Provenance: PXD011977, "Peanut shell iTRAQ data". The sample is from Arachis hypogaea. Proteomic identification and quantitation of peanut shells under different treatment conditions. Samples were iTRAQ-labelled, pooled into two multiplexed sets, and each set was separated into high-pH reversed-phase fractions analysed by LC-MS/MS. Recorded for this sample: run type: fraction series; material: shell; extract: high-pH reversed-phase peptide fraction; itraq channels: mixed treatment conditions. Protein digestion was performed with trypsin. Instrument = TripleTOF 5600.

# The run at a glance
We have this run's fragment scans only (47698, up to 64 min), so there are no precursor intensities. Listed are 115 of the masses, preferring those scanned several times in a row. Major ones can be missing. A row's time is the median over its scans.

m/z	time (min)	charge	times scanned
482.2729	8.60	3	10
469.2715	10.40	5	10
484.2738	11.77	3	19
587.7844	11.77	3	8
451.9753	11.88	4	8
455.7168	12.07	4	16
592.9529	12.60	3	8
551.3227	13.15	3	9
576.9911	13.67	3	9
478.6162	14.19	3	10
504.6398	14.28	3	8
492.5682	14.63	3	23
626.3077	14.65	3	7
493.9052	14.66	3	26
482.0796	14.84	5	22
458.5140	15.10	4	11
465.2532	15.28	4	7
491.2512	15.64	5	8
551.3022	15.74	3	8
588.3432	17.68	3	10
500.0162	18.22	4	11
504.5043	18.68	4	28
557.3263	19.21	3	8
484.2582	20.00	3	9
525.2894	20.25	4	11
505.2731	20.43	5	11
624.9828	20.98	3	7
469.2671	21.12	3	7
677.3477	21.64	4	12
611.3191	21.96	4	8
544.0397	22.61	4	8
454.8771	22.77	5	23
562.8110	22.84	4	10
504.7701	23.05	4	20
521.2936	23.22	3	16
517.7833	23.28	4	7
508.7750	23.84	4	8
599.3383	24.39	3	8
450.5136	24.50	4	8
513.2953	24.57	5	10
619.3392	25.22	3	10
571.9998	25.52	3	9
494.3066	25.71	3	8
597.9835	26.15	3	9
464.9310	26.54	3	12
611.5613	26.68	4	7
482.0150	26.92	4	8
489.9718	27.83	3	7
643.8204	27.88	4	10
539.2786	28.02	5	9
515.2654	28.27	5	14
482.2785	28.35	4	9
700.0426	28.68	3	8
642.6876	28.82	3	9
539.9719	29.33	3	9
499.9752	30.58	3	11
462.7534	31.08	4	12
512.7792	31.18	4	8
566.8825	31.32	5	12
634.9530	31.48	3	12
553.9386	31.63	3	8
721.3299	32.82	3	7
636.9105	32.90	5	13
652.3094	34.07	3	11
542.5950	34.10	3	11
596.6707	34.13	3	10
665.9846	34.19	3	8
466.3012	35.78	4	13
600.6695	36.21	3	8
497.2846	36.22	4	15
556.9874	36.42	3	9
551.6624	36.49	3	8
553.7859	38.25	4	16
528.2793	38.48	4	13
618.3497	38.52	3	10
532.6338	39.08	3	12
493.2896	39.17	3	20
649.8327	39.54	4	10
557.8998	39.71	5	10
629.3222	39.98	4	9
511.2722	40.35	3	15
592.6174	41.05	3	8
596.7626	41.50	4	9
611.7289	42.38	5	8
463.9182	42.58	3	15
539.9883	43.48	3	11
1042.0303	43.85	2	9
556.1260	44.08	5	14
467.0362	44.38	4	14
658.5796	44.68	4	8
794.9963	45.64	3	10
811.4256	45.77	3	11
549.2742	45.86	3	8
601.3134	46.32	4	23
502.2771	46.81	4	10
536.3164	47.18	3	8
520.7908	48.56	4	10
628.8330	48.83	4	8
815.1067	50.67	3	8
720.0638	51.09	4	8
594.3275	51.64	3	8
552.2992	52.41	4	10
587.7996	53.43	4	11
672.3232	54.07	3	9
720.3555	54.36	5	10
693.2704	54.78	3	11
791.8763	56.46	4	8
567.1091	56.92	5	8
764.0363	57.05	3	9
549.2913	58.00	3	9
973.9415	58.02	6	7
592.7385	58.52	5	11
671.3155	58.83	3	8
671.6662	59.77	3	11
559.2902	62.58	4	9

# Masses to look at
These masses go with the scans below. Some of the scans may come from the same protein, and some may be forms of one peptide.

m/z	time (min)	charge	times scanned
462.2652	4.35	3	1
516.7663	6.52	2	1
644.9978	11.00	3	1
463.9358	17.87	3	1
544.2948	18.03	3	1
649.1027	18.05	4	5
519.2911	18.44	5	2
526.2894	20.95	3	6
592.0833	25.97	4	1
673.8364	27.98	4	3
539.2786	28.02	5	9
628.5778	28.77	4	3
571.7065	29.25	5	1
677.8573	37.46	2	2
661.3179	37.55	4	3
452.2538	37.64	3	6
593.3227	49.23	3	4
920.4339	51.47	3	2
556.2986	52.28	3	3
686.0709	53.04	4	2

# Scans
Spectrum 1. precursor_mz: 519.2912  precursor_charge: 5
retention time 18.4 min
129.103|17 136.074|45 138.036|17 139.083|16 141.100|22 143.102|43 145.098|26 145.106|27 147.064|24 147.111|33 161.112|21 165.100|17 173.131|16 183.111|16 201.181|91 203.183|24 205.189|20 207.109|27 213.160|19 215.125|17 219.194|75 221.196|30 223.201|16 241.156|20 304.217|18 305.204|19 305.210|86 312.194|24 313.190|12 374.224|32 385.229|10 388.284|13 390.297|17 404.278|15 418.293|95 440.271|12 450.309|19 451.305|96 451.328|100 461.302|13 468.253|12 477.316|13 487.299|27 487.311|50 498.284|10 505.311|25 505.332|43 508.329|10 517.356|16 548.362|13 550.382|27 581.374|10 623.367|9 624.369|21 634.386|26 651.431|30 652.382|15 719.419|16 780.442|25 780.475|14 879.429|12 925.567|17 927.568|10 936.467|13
Peak identities: 451.328 (y1) | 550.382 (y2) | 651.431 (y3) | 418.293 (b1) | 505.332 (b2) | 652.382 (b3) | 780.442 (b4) | 487.311 (b2-H2O) | 634.386 (b3-H2O) | 390.297 (a1) | 477.316 (a2) | 305.210 (cleaved tag)
Rank 1: [iTRAQ8plex]-LSFQVSDK[iTRAQ8plex]ENGGATVK[iTRAQ8plex], probable, 90%
Source protein: Bet v I/Major latex protein domain-containing protein (Ahy_A08g040421, A0A445BZ50)

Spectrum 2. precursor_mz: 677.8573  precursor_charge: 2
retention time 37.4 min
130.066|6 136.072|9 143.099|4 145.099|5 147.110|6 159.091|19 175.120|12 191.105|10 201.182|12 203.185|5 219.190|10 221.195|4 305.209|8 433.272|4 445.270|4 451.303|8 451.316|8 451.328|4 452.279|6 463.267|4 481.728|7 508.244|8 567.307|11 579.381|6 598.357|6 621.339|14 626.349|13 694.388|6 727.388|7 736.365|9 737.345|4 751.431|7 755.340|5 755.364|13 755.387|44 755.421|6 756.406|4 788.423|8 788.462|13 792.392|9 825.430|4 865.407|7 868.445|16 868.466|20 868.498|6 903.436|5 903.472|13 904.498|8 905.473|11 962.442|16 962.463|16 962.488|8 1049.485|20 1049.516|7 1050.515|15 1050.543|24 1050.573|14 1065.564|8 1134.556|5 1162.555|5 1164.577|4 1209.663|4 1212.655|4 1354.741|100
Peak identities: 175.120 (y1) | 903.472 (y8) | 452.279 (b1) | 567.307 (b2) | 751.431 (b4) | 1354.741 (p) | 305.209 (cleaved tag)
Rank 1: [iTRAQ8plex]-FDLAMQLGR, probable, 90%
Source protein: Coatomer subunit beta' (Ahy_B09g094791, A0A444XC74)

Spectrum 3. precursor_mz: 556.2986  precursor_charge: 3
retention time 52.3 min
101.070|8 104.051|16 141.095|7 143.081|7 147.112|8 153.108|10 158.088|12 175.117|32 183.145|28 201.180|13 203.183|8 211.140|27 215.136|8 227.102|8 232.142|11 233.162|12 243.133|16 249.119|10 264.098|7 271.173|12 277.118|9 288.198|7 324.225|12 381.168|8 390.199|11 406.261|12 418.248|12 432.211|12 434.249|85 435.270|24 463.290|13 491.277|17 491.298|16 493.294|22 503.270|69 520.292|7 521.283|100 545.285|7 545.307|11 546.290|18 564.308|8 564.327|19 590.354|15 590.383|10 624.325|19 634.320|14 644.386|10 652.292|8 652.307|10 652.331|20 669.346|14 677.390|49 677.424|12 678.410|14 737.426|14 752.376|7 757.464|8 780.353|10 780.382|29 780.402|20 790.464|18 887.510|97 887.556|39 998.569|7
Peak identities: 175.117 (y1) | 288.198 (y2) | 435.270 (y3) | 564.308 (y4) | 677.390 (y5) | 790.464 (y6) | 887.556 (y7) | 434.249 (b1) | 521.283 (b2) | 652.331 (b3) | 780.382 (b4) | 158.088 (y1-NH3) | 271.173 (y2-NH3) | 418.248 (y3-NH3) | 546.290 (y4-H2O) | 998.569 (y8-NH3) | 503.270 (b2-H2O) | 634.320 (b3-H2O) | 406.261 (a1) | 493.294 (a2) | 624.325 (a3) | 752.376 (a4) | 183.145 (int PL-CO) | 211.140 (int PL) | 215.136 (int LE-CO) | 243.133 (int LE) | 249.119 (int EF-CO) | 277.118 (int EF) | 324.225 (int PLL) | 390.199 (int LEF) | 101.070 (Imm-Q) | 104.051 (Imm-M)
Rank 1: [iTRAQ8plex]-ESMQPLLEFLR, secure, 99%
Source protein: a variant or close relative of Sucrose synthase (Ahy_A01g001757, A0A445EPP4)

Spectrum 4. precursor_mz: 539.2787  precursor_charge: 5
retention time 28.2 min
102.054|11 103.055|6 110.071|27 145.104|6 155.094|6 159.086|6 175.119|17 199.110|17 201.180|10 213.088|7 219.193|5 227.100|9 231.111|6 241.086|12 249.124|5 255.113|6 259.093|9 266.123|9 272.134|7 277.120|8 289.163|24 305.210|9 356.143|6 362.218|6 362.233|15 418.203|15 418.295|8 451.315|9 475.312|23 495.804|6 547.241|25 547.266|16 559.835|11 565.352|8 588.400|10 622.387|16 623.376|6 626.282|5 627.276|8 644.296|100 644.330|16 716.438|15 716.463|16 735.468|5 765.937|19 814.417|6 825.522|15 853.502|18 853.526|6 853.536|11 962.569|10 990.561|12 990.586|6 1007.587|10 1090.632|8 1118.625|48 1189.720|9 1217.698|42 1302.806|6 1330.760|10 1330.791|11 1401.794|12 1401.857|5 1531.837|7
Peak identities: 175.119 (y1) | 289.163 (y2) | 418.203 (y3) | 547.241 (y4) | 644.296 (y5) | 362.233 (b1) | 475.312 (b2) | 588.400 (b3) | 716.463 (b4) | 853.526 (b5) | 990.586 (b6) | 495.804 (b6^2) | 1118.625 (b7) | 559.835 (b7^2) | 1217.698 (b8) | 1330.791 (b9) | 1401.857 (b10) | 765.937 (b11^2) | 272.134 (y2-NH3) | 626.282 (y5-H2O) | 627.276 (y5-NH3) | 825.522 (a5) | 1090.632 (a7) | 1189.720 (a8) | 1302.806 (a9) | 199.110 (int PE-CO) | 227.100 (int PE) | 241.086 (int EE-H2O) | 249.124 (int EF-CO) | 259.093 (int EE) | 266.123 (int QH) | 277.120 (int EF) | 356.143 (int PEE) | 102.054 (Imm-E) | 110.071 (Imm-H) | 305.210 (cleaved tag)
Rank 1: [iTRAQ8plex]-GILQHHQVIAEFEEIPEENR, secure, 99%
Source protein: Sucrose synthase (Ahy_A01g001757, A0A445EPP4)

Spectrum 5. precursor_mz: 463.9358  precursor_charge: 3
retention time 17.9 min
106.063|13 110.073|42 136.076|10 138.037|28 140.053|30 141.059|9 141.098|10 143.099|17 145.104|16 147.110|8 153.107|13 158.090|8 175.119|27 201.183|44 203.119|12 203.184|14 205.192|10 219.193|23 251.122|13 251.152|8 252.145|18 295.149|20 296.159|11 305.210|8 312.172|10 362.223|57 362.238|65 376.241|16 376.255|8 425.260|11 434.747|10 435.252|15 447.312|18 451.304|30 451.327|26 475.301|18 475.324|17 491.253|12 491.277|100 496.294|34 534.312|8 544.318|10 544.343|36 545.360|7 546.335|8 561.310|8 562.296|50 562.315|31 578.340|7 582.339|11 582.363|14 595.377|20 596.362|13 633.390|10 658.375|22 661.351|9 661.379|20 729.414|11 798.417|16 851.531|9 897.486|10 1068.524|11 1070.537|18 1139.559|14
Peak identities: 451.327 (y1) | 582.363 (y2) | 729.414 (y3) | 376.255 (b1) | 491.277 (b2) | 562.315 (b3) | 661.379 (b4) | 544.318 (b3-H2O) | 534.312 (a3) | 633.390 (a4) | 305.210 (cleaved tag)
Rank 1: [iTRAQ8plex]-ADAVFMK[iTRAQ8plex], secure, 99%
Source protein: caffeate O-methyltransferase (Ahy_A10g048910, A0A445B683)

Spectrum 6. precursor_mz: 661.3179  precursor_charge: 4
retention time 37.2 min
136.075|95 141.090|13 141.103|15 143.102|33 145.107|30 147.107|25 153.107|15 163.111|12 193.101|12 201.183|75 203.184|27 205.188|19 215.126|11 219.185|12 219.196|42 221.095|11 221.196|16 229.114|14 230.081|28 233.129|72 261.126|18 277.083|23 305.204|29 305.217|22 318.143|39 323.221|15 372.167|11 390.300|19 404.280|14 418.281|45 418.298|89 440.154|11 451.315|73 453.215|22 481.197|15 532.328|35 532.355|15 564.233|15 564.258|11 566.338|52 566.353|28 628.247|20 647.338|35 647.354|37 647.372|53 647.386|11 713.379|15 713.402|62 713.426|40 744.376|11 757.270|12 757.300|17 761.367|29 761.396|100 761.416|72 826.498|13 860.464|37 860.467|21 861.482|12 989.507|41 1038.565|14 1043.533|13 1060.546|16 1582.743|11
Peak identities: 451.315 (y1) | 566.338 (y2) | 713.402 (y3) | 826.498 (y4) | 1582.743 (y10) | 418.298 (b1) | 532.328 (b2) | 647.372 (b3) | 761.416 (b4) | 860.467 (b5) | 989.507 (b6) | 1060.546 (b7) | 1038.565 (y6-CH4SO) | 744.376 (b4-NH3) | 1043.533 (b7-NH3) | 390.300 (a1) | 318.143 (int PYG) | 481.197 (int PYGY) | 757.270 (int PYGYM[Oxidation]E) | 136.075 (Imm-Y) | 305.204 (cleaved tag) | 861.482 (b5 iso1)
Rank 1: [iTRAQ8plex]-INDNVEAPYGYM[Oxidation]ELFDK[iTRAQ8plex], secure, 98%
Source protein: a variant or close relative of Bet v I/Major latex protein domain-containing protein (Ahy_A08g040421, A0A445BZ50)

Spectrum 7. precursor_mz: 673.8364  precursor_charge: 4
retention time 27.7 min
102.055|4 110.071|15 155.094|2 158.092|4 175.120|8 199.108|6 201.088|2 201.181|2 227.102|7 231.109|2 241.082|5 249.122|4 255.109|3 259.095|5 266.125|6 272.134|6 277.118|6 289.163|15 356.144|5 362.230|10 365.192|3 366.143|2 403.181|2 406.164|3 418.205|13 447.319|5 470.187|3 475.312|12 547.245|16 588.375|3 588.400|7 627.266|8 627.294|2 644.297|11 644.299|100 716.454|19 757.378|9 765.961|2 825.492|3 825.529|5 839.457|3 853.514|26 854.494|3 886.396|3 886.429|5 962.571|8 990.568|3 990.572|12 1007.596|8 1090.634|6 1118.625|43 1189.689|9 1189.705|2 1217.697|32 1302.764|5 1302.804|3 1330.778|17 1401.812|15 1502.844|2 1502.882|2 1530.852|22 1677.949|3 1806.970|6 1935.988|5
The same neutral mass as scan 4, in a different charge state. Recurring here: that scan's b7, b8, b9, y1, y2, y3, y4 and y5.
Peak identities: 175.120 (y1) | 289.163 (y2) | 418.205 (y3) | 547.245 (y4) | 644.299 (y5) | 757.378 (y6) | 886.429 (y7) | 362.230 (b1) | 475.312 (b2) | 588.400 (b3) | 716.454 (b4) | 853.514 (b5) | 990.572 (b6) | 1118.625 (b7) | 1217.697 (b8) | 1330.778 (b9) | 1401.812 (b10) | 1530.852 (b11) | 1677.949 (b12) | 839.457 (b12^2) | 1806.970 (b13) | 1935.988 (b14) | 158.092 (y1-NH3) | 272.134 (y2-NH3) | 201.088 (y3-NH3^2) | 627.266 (y5-NH3) | 447.319 (a2) | 825.529 (a5) | 962.571 (a6) | 1090.634 (a7) | 1189.705 (a8) | 1302.804 (a9) | 1502.882 (a11) | 199.108 (int PE-CO) | 227.102 (int PE) | 241.082 (int EE-H2O) | 249.122 (int EF-CO) | 259.095 (int EE) | 266.125 (int QH) | 277.118 (int EF) | 356.144 (int PEE) | 365.192 (int HQV) | 403.181 (int QHH) | 406.164 (int EFE) | 470.187 (int PEEN) | 102.055 (Imm-E) | 110.071 (Imm-H)
Rank 1: [iTRAQ8plex]-GILQHHQVIAEFEEIPEENR, secure, 99%
Source protein: Sucrose synthase (Ahy_A01g001757, A0A445EPP4)

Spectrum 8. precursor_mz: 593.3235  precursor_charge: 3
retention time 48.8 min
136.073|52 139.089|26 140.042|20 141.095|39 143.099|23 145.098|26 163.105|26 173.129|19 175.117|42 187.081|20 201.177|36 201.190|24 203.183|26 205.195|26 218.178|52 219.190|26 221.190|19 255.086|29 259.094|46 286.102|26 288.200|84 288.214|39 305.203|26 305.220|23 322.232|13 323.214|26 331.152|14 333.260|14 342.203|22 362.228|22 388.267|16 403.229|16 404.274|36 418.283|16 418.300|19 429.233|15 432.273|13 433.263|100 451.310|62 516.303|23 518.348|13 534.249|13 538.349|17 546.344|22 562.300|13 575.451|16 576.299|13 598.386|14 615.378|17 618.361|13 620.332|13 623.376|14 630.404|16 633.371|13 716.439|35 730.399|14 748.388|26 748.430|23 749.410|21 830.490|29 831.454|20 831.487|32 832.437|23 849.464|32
Peak identities: 175.117 (y1) | 288.200 (y2) | 403.229 (y3) | 516.303 (y4) | 716.439 (y6) | 830.490 (y7) | 433.263 (b1) | 546.344 (b2) | 633.371 (b3) | 748.430 (b4) | 849.464 (b5) | 615.378 (b3-H2O) | 730.399 (b4-H2O) | 831.454 (b5-H2O) | 832.437 (b5-NH3) | 518.348 (a2) | 342.203 (int LLD) | 429.233 (int SLLD)
Rank 1: [iTRAQ8plex]-QLSDTVNSLLDLR, secure, 99%
Source protein: Aspartate/glutamate/uridylate kinase domain-containing protein (Ahy_A02g007068, A0A445EBI9)

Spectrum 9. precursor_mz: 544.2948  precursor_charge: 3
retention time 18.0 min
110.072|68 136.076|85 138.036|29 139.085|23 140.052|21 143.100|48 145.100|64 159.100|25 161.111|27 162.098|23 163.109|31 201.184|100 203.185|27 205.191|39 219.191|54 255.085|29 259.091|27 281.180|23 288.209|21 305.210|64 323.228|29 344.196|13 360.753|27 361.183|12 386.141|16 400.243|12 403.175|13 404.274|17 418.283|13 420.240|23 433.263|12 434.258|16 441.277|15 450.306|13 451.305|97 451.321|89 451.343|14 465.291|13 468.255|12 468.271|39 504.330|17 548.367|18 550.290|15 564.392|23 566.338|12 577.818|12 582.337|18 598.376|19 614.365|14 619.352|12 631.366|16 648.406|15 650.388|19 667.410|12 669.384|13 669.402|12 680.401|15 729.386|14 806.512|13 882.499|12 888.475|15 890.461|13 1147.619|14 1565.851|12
Peak identities: 451.321 (y1) | 614.365 (y2) | 582.337 (y7^2) | 468.271 (b1) | 888.475 (b5) | 650.388 (b3-H2O) | 136.076 (Imm-Y) | 305.210 (cleaved tag)
Rank 1: [iTRAQ8plex]-YISYGEYK[iTRAQ8plex], secure, 99%
Source protein: Nudix hydrolase domain-containing protein (Ahy_A04g021623, A0A445DL13)

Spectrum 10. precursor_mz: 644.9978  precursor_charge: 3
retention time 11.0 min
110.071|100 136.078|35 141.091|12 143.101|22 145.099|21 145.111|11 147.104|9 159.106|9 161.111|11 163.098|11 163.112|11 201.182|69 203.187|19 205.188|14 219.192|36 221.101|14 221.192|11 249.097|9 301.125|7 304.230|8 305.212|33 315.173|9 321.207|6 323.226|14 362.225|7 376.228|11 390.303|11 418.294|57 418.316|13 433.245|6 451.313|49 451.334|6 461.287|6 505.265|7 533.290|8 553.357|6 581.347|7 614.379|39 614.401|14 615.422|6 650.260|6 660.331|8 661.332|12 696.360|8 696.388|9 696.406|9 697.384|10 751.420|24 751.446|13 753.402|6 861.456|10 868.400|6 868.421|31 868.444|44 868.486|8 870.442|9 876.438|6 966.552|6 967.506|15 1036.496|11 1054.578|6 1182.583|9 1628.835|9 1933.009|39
Peak identities: 451.313 (y1) | 614.379 (y2) | 751.446 (y3) | 376.228 (y3^2) | 966.552 (y5) | 533.290 (y6^2) | 418.294 (b1) | 581.347 (b2) | 696.388 (b3) | 753.402 (b4) | 868.444 (b5) | 967.506 (b6) | 1054.578 (b7) | 1182.583 (b8) | 660.331 (b9^2) | 1036.496 (b7-H2O) | 390.303 (a1) | 553.357 (a2) | 1933.009 (p) | 301.125 (int HY) | 110.071 (Imm-H) | 136.078 (Imm-Y) | 305.212 (cleaved tag)
Rank 1: [iTRAQ8plex]-LYDGDVSQHYK[iTRAQ8plex], secure, 99%
Source protein: Bet v I/Major latex protein domain-containing protein (Ahy_A08g040421, A0A445BZ50)

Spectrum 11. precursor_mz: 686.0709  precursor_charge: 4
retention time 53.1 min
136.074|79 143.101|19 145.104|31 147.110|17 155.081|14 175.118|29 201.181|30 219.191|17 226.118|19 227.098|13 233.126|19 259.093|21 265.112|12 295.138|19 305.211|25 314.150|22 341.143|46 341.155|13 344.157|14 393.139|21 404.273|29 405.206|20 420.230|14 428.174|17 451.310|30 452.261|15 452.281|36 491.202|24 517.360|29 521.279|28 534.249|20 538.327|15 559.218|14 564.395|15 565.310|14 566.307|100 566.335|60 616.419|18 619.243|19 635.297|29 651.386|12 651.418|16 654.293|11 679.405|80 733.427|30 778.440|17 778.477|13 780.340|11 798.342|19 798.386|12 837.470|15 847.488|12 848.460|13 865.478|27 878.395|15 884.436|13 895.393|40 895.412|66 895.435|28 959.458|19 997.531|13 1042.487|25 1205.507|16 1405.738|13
Peak identities: 175.118 (y1) | 405.206 (y3) | 534.249 (y4) | 635.297 (y5) | 798.342 (y6) | 895.412 (y7) | 1042.487 (y8) | 1205.507 (y9) | 452.281 (b1) | 566.335 (b2) | 679.405 (b3) | 778.477 (b4) | 780.340 (y6-H2O) | 878.395 (y7-NH3) | 847.488 (b5-H2O) | 848.460 (b5-NH3) | 1405.738 (b11-H2O) | 538.327 (a2) | 651.418 (a3) | 226.118 (int PGA) | 341.143 (int PGAD) | 521.279 (int IYFP) | 559.218 (int PGADMS) | 136.074 (Imm-Y) | 305.211 (cleaved tag)
Rank 1: [iTRAQ8plex]-FNIVSPGADMSIYFPYTETER, secure, 99%
Source protein: a variant or close relative of Sucrose synthase (Ahy_A01g001757, A0A445EPP4)

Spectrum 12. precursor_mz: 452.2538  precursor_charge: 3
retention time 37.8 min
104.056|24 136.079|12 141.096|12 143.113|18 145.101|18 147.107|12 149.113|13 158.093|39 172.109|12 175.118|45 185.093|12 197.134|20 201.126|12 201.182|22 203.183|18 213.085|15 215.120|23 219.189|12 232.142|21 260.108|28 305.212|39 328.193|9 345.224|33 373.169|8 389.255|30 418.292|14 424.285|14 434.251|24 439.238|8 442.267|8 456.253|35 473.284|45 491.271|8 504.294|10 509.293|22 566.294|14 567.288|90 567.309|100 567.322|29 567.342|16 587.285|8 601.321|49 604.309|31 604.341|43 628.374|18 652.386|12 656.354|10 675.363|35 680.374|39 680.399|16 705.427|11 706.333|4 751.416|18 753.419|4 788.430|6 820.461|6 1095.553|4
The same neutral mass as scan 2, in a different charge state and at about the same time. The peaks in common include scan 2's b2, b4 and y1.
Peak identities: 175.118 (y1) | 232.142 (y2) | 345.224 (y3) | 473.284 (y4) | 604.309 (y5) | 675.363 (y6) | 788.430 (y7) | 567.309 (b2) | 680.399 (b3) | 751.416 (b4) | 158.093 (y1-NH3) | 215.120 (y2-NH3) | 328.193 (y3-NH3) | 456.253 (y4-NH3) | 587.285 (y5-NH3) | 424.285 (a1) | 652.386 (a3) | 260.108 (int MQ) | 104.056 (Imm-M) | 305.212 (cleaved tag)
Rank 1: [iTRAQ8plex]-FDLAMQLGR, secure, 99%
Source protein: Coatomer subunit beta' (Ahy_B09g094791, A0A444XC74)

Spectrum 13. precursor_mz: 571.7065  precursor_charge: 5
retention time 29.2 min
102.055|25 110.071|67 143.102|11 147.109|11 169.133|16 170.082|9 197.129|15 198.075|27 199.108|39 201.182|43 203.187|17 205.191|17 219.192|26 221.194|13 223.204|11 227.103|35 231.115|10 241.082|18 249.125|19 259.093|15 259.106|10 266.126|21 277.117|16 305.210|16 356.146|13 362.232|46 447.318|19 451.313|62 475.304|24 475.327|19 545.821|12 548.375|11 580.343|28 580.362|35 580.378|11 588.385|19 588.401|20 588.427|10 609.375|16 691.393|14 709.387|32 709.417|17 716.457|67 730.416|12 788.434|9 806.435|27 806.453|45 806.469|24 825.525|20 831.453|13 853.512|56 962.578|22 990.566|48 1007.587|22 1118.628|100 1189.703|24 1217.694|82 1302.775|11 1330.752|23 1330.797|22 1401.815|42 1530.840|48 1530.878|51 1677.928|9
Peak identities: 451.313 (y1) | 580.362 (y2) | 709.417 (y3) | 806.453 (y4) | 362.232 (b1) | 475.327 (b2) | 588.401 (b3) | 716.457 (b4) | 853.512 (b5) | 990.566 (b6) | 1118.628 (b7) | 1217.694 (b8) | 1330.797 (b9) | 1401.815 (b10) | 1530.878 (b11) | 1677.928 (b12) | 691.393 (y3-H2O) | 788.434 (y4-H2O) | 447.318 (a2) | 825.525 (a5) | 962.578 (a6) | 1189.703 (a8) | 1302.775 (a9) | 199.108 (int PE-CO) | 227.103 (int PE) | 241.082 (int EE-H2O) | 249.125 (int EF-CO) | 259.093 (int EE) | 259.106 (int EF-H2O) | 266.126 (int QH) | 277.117 (int EF) | 356.146 (int PEE) | 102.055 (Imm-E) | 110.071 (Imm-H) | 305.210 (cleaved tag)
Rank 1: [iTRAQ8plex]-GILQHHQVIAEFEEIPEEK[iTRAQ8plex], secure, 99%
Source protein: a variant or close relative of Sucrose synthase (Ahy_A01g001757, A0A445EPP4)

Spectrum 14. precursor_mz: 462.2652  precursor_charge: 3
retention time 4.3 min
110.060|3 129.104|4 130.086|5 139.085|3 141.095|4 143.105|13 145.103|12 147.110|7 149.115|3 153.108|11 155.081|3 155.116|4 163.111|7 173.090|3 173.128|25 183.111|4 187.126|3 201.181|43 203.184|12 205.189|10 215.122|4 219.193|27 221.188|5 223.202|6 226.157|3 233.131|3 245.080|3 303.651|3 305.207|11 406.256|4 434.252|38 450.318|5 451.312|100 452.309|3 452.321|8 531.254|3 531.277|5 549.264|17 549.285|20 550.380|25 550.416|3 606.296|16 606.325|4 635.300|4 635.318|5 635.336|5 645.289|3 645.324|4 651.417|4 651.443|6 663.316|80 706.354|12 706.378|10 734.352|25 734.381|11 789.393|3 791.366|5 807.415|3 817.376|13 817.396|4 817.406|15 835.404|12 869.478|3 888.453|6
Peak identities: 451.312 (y1) | 226.157 (y1^2) | 550.380 (y2) | 651.417 (y3) | 434.252 (b1) | 549.285 (b2) | 606.296 (b3) | 663.316 (b4) | 734.352 (b5) | 835.404 (b6) | 531.277 (b2-H2O) | 817.396 (b6-H2O) | 406.256 (a1) | 635.318 (a4) | 706.354 (a5) | 807.415 (a6) | 155.081 (int AT-H2O) | 173.090 (int AT) | 305.207 (cleaved tag) | 452.309 (y1 iso1) | 452.321 (y1 iso1)
Rank 1: [iTRAQ8plex]-EN[Deamidated]GGATVK[iTRAQ8plex], secure, 99%
Source protein: Bet v I/Major latex protein domain-containing protein (Ahy_A08g040421, A0A445BZ50)

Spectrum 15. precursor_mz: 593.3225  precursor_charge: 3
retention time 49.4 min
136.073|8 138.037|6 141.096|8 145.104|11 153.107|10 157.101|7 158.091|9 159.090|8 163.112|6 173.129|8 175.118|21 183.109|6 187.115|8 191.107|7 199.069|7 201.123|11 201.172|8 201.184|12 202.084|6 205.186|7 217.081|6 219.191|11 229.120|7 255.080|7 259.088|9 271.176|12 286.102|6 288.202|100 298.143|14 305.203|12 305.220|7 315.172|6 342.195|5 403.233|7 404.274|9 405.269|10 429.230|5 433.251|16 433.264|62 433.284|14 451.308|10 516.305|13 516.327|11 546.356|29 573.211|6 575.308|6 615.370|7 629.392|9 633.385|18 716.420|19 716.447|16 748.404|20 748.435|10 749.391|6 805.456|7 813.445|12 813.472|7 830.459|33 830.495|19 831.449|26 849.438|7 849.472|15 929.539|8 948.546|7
Same precursor as scan 8. Recurring here: scan 8's b1, b2, b3, b5, y1, y2, y3 and y4.
Peak identities: 175.118 (y1) | 288.202 (y2) | 403.233 (y3) | 516.305 (y4) | 629.392 (y5) | 716.420 (y6) | 830.459 (y7) | 929.539 (y8) | 433.264 (b1) | 546.356 (b2) | 633.385 (b3) | 748.404 (b4) | 849.472 (b5) | 948.546 (b6) | 158.091 (y1-NH3) | 271.176 (y2-NH3) | 813.445 (y7-NH3) | 615.370 (b3-H2O) | 831.449 (b5-H2O) | 405.269 (a1) | 173.129 (int LS-CO) | 183.109 (int LS-H2O) | 199.069 (int DT-H2O) | 201.123 (int LS) | 202.084 (int NS) | 217.081 (int DT) | 229.120 (int LD) | 342.195 (int LLD) | 429.230 (int SLLD)
Rank 1: [iTRAQ8plex]-QLSDTVNSLLDLR, secure, 99%
Source protein: Aspartate/glutamate/uridylate kinase domain-containing protein (Ahy_A02g007068, A0A445EBI9)

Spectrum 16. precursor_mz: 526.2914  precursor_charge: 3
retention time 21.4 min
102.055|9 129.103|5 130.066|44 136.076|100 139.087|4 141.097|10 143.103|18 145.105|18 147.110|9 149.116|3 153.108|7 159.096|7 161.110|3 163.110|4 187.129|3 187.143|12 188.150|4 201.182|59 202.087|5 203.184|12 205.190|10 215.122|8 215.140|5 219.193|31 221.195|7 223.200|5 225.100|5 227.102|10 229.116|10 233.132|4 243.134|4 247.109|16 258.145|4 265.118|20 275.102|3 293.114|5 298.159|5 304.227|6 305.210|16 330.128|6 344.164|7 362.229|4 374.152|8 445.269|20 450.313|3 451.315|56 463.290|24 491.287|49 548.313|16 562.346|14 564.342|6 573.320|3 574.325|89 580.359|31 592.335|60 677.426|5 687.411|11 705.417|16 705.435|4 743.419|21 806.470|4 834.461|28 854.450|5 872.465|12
Peak identities: 451.315 (y1) | 580.359 (y2) | 743.419 (y3) | 872.465 (y4) | 491.287 (b1) | 592.335 (b2) | 705.417 (b3) | 834.461 (b4) | 562.346 (y2-H2O) | 854.450 (y4-H2O) | 574.325 (b2-H2O) | 687.411 (b3-H2O) | 463.290 (a1) | 564.342 (a2) | 677.426 (a3) | 806.470 (a4) | 187.143 (int TI-CO) | 215.140 (int TI) | 243.134 (int IE) | 265.118 (int EY-CO) | 275.102 (int EY-H2O) | 293.114 (int EY) | 102.055 (Imm-E) | 136.076 (Imm-Y) | 305.210 (cleaved tag) | 188.150 (int TI-CO iso1)
Rank 1: [iTRAQ8plex]-WTIEYEK[iTRAQ8plex], favoured, 70%; [iTRAQ8plex]-WTLEYEK[iTRAQ8plex], outside chance, 30%
These differ only by I and L, which have the same mass.
Source protein: Bet v I/Major latex protein domain-containing protein (Ahy_A08g040421, A0A445BZ50)

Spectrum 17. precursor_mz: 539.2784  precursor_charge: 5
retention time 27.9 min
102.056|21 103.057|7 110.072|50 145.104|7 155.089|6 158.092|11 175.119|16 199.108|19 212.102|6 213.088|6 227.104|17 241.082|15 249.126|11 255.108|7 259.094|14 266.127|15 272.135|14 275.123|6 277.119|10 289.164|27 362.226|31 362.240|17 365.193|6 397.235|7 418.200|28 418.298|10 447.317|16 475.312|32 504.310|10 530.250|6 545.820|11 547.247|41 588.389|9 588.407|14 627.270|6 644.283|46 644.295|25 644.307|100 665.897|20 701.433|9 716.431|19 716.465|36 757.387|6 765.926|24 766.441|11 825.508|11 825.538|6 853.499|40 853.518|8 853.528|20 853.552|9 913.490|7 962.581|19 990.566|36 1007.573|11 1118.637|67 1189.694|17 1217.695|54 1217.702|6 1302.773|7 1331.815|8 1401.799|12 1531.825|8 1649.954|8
Same precursor as scan 4 and at about the same time. Recurring here: scan 4's b7, b8, b11^2, y1, y2, y3, y4 and y5.
Peak identities: 175.119 (y1) | 289.164 (y2) | 418.200 (y3) | 547.247 (y4) | 644.295 (y5) | 757.387 (y6) | 362.240 (b1) | 475.312 (b2) | 588.407 (b3) | 716.465 (b4) | 853.518 (b5) | 990.566 (b6) | 1118.637 (b7) | 1217.702 (b8) | 665.897 (b9^2) | 1401.799 (b10) | 701.433 (b10^2) | 765.926 (b11^2) | 158.092 (y1-NH3) | 272.135 (y2-NH3) | 627.270 (y5-NH3) | 447.317 (a2) | 962.581 (a6) | 1189.694 (a8) | 199.108 (int PE-CO) | 227.104 (int PE) | 241.082 (int EE-H2O) | 249.126 (int EF-CO) | 259.094 (int EE) | 266.127 (int QH) | 275.123 (int HH) | 277.119 (int EF) | 365.193 (int HQV) | 102.056 (Imm-E) | 110.072 (Imm-H)
Rank 1: [iTRAQ8plex]-GILQHHQVIAEFEEIPEENR, secure, 99%
Source protein: Sucrose synthase (Ahy_A01g001757, A0A445EPP4)

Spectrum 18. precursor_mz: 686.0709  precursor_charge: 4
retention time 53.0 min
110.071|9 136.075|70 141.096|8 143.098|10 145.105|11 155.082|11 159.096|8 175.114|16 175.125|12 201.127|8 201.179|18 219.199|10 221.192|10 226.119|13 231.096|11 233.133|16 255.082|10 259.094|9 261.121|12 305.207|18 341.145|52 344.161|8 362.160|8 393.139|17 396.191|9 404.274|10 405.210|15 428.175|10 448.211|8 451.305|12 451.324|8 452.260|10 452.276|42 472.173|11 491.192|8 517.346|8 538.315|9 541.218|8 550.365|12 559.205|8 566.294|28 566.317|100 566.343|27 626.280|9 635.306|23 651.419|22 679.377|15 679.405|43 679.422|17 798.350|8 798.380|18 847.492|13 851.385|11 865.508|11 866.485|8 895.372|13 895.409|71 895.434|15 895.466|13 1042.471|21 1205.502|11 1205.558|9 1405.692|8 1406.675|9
Same precursor as scan 11 and at about the same time. The peaks in common include that scan's b1, b3, y1, y3, y5, y6, y7 and y8.
Peak identities: 175.114 (y1) | 405.210 (y3) | 635.306 (y5) | 798.350 (y6) | 895.409 (y7) | 448.211 (y7^2) | 1042.471 (y8) | 1205.558 (y9) | 1405.692 (y11) | 452.276 (b1) | 566.317 (b2) | 679.405 (b3) | 865.508 (b5) | 847.492 (b5-H2O) | 1406.675 (b11-NH3) | 538.315 (a2) | 651.419 (a3) | 155.082 (int PG) | 201.127 (int SI) | 226.119 (int PGA) | 231.096 (int TE) | 261.121 (int PY) | 341.145 (int PGAD) | 136.075 (Imm-Y) | 305.207 (cleaved tag)
Rank 1: [iTRAQ8plex]-FNIVSPGADMSIYFPYTETER, secure, 99%
Source protein: a variant or close relative of Sucrose synthase (Ahy_A01g001757, A0A445EPP4)

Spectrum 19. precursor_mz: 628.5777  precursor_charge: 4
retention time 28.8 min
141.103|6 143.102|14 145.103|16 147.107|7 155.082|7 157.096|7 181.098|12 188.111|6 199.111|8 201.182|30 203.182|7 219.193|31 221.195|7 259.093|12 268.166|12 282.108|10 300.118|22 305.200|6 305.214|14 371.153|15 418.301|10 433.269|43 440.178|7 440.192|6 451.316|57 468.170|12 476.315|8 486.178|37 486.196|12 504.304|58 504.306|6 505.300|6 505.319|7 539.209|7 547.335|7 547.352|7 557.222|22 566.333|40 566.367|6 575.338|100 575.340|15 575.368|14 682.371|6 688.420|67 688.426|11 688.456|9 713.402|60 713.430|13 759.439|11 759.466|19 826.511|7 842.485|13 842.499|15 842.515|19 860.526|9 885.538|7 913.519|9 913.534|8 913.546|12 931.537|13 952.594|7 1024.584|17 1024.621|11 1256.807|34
Peak identities: 451.316 (y1) | 566.333 (y2) | 713.402 (y3) | 826.511 (y4) | 1024.584 (y6) | 433.269 (b1) | 504.306 (b2) | 575.340 (b3) | 688.426 (b4) | 759.466 (b5) | 860.526 (b6) | 931.537 (b7) | 504.304 (y6-NH3^2) | 842.499 (b6-H2O) | 913.546 (b7-H2O) | 476.315 (a2) | 547.352 (a3) | 282.108 (int PSD-H2O) | 300.118 (int PSD) | 371.153 (int APSD) | 486.178 (int PSDAD) | 557.222 (int PSDADA) | 305.214 (cleaved tag)
Rank 1: [iTRAQ8plex]-QAALATAPSDADAPTIFDK[iTRAQ8plex], secure, 99%
Source protein: HIT domain-containing protein (Ahy_A07g034535, A0A445CC42)

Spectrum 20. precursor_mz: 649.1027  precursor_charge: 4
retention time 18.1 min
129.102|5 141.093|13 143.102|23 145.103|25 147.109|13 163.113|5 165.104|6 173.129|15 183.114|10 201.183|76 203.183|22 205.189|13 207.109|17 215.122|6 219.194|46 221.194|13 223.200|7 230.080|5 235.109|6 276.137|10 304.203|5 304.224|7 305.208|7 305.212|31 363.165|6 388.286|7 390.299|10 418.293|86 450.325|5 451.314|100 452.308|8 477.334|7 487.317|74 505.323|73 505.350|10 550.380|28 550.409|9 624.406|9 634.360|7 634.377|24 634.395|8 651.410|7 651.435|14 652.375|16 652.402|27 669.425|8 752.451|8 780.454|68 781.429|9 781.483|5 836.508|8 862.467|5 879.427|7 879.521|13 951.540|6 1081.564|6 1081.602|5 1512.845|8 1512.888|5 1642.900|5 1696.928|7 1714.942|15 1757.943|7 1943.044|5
Relative to scan 1, this peptide measures about 0.96 Da heavier. Recurring here: scan 1's b1, b2, b4, y2 and y3.
Peak identities: 451.314 (y1) | 550.380 (y2) | 651.435 (y3) | 836.508 (y6) | 951.540 (y7) | 1512.888 (y9) | 1714.942 (y11) | 418.293 (b1) | 505.323 (b2) | 652.402 (b3) | 780.454 (b4) | 879.521 (b5) | 1081.602 (b7) | 1642.900 (b9) | 1757.943 (b10) | 1943.044 (b13) | 1696.928 (y11-H2O) | 487.317 (b2-H2O) | 634.395 (b3-H2O) | 862.467 (b5-NH3) | 390.299 (a1) | 477.334 (a2) | 624.406 (a3) | 752.451 (a4) | 207.109 (int SF-CO) | 230.080 (int N[Deamidated]GG) | 235.109 (int SF) | 276.137 (int FQ) | 363.165 (int SFQ) | 305.212 (cleaved tag)
Rank 1: [iTRAQ8plex]-LSFQVSDK[iTRAQ8plex]EN[Deamidated]GGATVK[iTRAQ8plex], secure, 98%
Source protein: Bet v I/Major latex protein domain-containing protein (Ahy_A08g040421, A0A445BZ50)

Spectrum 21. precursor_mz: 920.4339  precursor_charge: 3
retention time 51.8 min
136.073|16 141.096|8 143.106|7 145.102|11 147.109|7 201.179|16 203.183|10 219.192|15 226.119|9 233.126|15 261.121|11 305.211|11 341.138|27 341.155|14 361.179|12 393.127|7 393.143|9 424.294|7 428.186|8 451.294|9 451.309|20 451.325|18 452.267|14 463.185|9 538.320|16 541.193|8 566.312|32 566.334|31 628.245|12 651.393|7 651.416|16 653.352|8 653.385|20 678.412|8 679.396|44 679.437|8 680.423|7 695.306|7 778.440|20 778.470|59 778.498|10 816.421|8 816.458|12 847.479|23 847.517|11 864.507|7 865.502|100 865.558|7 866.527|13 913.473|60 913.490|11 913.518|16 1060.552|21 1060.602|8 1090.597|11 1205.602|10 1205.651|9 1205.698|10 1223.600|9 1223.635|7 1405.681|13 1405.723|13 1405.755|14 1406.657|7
Peak identities: 1405.681 (y11) | 452.267 (b1) | 566.334 (b2) | 679.396 (b3) | 778.470 (b4) | 865.502 (b5) | 1090.597 (b8) | 1205.651 (b9) | 847.479 (b5-H2O) | 424.294 (a1) | 538.320 (a2) | 651.416 (a3) | 226.119 (int PGA) | 341.138 (int PGAD) | 463.185 (int DM[Oxidation]SI) | 136.073 (Imm-Y) | 305.211 (cleaved tag)
Rank 1: [iTRAQ8plex]-FNIVSPGADM[Oxidation]SIYFPYTETER via the M+2 peak, probable, 85%; none of these, outside chance, 15%
Source protein: a variant or close relative of Sucrose synthase (Ahy_A01g001757, A0A445EPP4)

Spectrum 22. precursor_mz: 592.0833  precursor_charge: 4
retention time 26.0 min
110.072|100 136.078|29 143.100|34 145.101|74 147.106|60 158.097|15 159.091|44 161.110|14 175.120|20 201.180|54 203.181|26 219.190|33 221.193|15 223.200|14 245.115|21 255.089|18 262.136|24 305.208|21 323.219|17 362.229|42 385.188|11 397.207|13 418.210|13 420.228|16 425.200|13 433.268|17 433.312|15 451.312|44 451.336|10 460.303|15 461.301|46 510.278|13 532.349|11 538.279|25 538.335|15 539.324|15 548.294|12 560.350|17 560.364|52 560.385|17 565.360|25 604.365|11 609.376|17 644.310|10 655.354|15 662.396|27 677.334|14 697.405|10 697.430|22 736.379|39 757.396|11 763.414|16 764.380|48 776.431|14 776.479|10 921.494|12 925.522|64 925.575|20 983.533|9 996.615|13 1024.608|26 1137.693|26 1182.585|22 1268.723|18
Peak identities: 451.312 (y1) | 565.360 (y3) | 662.396 (y4) | 776.479 (y5) | 362.229 (b1) | 461.301 (b2) | 560.364 (b3) | 697.430 (b4) | 925.522 (b6) | 1024.608 (b7) | 1137.693 (b8) | 1268.723 (b9) | 560.350 (b8-H2O^2) | 433.312 (a2) | 996.615 (a7) | 110.072 (Imm-H) | 305.208 (cleaved tag)
Rank 1: [iTRAQ8plex]-GVVHIDVIMLAHNPGGK[iTRAQ8plex], secure, 99%
Source protein: caffeate O-methyltransferase (Ahy_A10g048910, A0A445B683)

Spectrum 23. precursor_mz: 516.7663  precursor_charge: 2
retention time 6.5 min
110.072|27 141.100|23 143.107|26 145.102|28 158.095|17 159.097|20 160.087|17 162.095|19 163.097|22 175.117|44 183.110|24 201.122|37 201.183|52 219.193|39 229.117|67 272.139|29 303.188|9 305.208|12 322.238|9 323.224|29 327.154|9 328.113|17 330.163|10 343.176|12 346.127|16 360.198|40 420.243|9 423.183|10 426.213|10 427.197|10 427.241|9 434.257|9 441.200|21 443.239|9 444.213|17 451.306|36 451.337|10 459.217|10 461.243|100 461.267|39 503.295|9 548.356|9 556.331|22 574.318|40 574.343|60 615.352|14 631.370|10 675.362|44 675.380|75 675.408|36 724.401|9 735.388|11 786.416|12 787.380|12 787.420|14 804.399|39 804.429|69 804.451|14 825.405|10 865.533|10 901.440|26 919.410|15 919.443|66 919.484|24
Peak identities: 175.117 (y1) | 360.198 (y3) | 461.243 (y4) | 574.343 (y5) | 675.380 (y6) | 804.429 (y7) | 919.443 (y8) | 229.117 (b2) | 459.217 (b4) | 158.095 (y1-NH3) | 272.139 (y2-NH3) | 343.176 (y3-NH3) | 443.239 (y4-H2O) | 444.213 (y4-NH3) | 556.331 (y5-H2O) | 786.416 (y7-H2O) | 787.380 (y7-NH3) | 901.440 (y8-H2O) | 441.200 (b4-H2O) | 201.122 (a2) | 330.163 (a3) | 328.113 (int DET-H2O) | 346.127 (int DET)
Rank 1: LDETLTANR, secure, 99%
Source protein: Sucrose synthase (Ahy_A01g001757, A0A445EPP4)

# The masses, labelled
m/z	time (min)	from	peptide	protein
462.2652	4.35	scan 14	[iTRAQ8plex]-EN[Deamidated]GGATVK[iTRAQ8plex]	Bet v I/Major latex protein domain-containing protein (A0A445BZ50)
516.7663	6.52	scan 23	LDETLTANR	Sucrose synthase (A0A445EPP4)
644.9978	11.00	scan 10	[iTRAQ8plex]-LYDGDVSQHYK[iTRAQ8plex]	Bet v I/Major latex protein domain-containing protein (A0A445BZ50)
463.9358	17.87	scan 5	[iTRAQ8plex]-ADAVFMK[iTRAQ8plex]	caffeate O-methyltransferase (A0A445B683)
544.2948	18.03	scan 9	[iTRAQ8plex]-YISYGEYK[iTRAQ8plex]	Nudix hydrolase domain-containing protein (A0A445DL13)
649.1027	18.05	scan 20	[iTRAQ8plex]-LSFQVSDK[iTRAQ8plex]EN[Deamidated]GGATVK[iTRAQ8plex]	Bet v I/Major latex protein domain-containing protein (A0A445BZ50)
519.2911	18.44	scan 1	[iTRAQ8plex]-LSFQVSDK[iTRAQ8plex]ENGGATVK[iTRAQ8plex]	Bet v I/Major latex protein domain-containing protein (A0A445BZ50)
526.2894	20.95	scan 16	[iTRAQ8plex]-WTIEYEK[iTRAQ8plex] (I or L uncertain)	Bet v I/Major latex protein domain-containing protein (A0A445BZ50)
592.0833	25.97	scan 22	[iTRAQ8plex]-GVVHIDVIMLAHNPGGK[iTRAQ8plex]	caffeate O-methyltransferase (A0A445B683)
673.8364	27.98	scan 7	[iTRAQ8plex]-GILQHHQVIAEFEEIPEENR	Sucrose synthase (A0A445EPP4)
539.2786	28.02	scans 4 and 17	[iTRAQ8plex]-GILQHHQVIAEFEEIPEENR	Sucrose synthase (A0A445EPP4)
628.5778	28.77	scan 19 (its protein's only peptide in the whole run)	[iTRAQ8plex]-QAALATAPSDADAPTIFDK[iTRAQ8plex]	HIT domain-containing protein (A0A445CC42) (rests on one peptide)
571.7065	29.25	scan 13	[iTRAQ8plex]-GILQHHQVIAEFEEIPEEK[iTRAQ8plex]	a variant or close relative of Sucrose synthase (A0A445EPP4)
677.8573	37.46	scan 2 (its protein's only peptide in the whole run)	[iTRAQ8plex]-FDLAMQLGR	Coatomer subunit beta' (A0A444XC74) (rests on one peptide)
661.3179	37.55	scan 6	[iTRAQ8plex]-INDNVEAPYGYM[Oxidation]ELFDK[iTRAQ8plex]	a variant or close relative of Bet v I/Major latex protein domain-containing protein (A0A445BZ50)
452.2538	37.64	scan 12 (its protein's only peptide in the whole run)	[iTRAQ8plex]-FDLAMQLGR	Coatomer subunit beta' (A0A444XC74) (rests on one peptide)
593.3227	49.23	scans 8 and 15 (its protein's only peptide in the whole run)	[iTRAQ8plex]-QLSDTVNSLLDLR	Aspartate/glutamate/uridylate kinase domain-containing protein (A0A445EBI9) (rests on one peptide)
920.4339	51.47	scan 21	[iTRAQ8plex]-FNIVSPGADM[Oxidation]SIYFPYTETER via the M+2 peak	a variant or close relative of Sucrose synthase (A0A445EPP4)
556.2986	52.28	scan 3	[iTRAQ8plex]-ESMQPLLEFLR	a variant or close relative of Sucrose synthase (A0A445EPP4)
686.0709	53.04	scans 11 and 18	[iTRAQ8plex]-FNIVSPGADMSIYFPYTETER	a variant or close relative of Sucrose synthase (A0A445EPP4)

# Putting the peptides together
- Scans 1, 6, 10, 14, 16 and 20: 5 peptides of Bet v I/Major latex protein domain-containing protein (Ahy_A08g040421, A0A445BZ50) or of its close relatives.
- Scans 3, 4, 7, 11, 13, 17, 18, 21 and 23: 5 peptides of Sucrose synthase (Ahy_A01g001757, A0A445EPP4) or of its close relatives.
- Scans 5 and 22: 2 peptides of caffeate O-methyltransferase (Ahy_A10g048910, A0A445B683). These scans cover residues 259-265 and 312-328 of its 365 residues.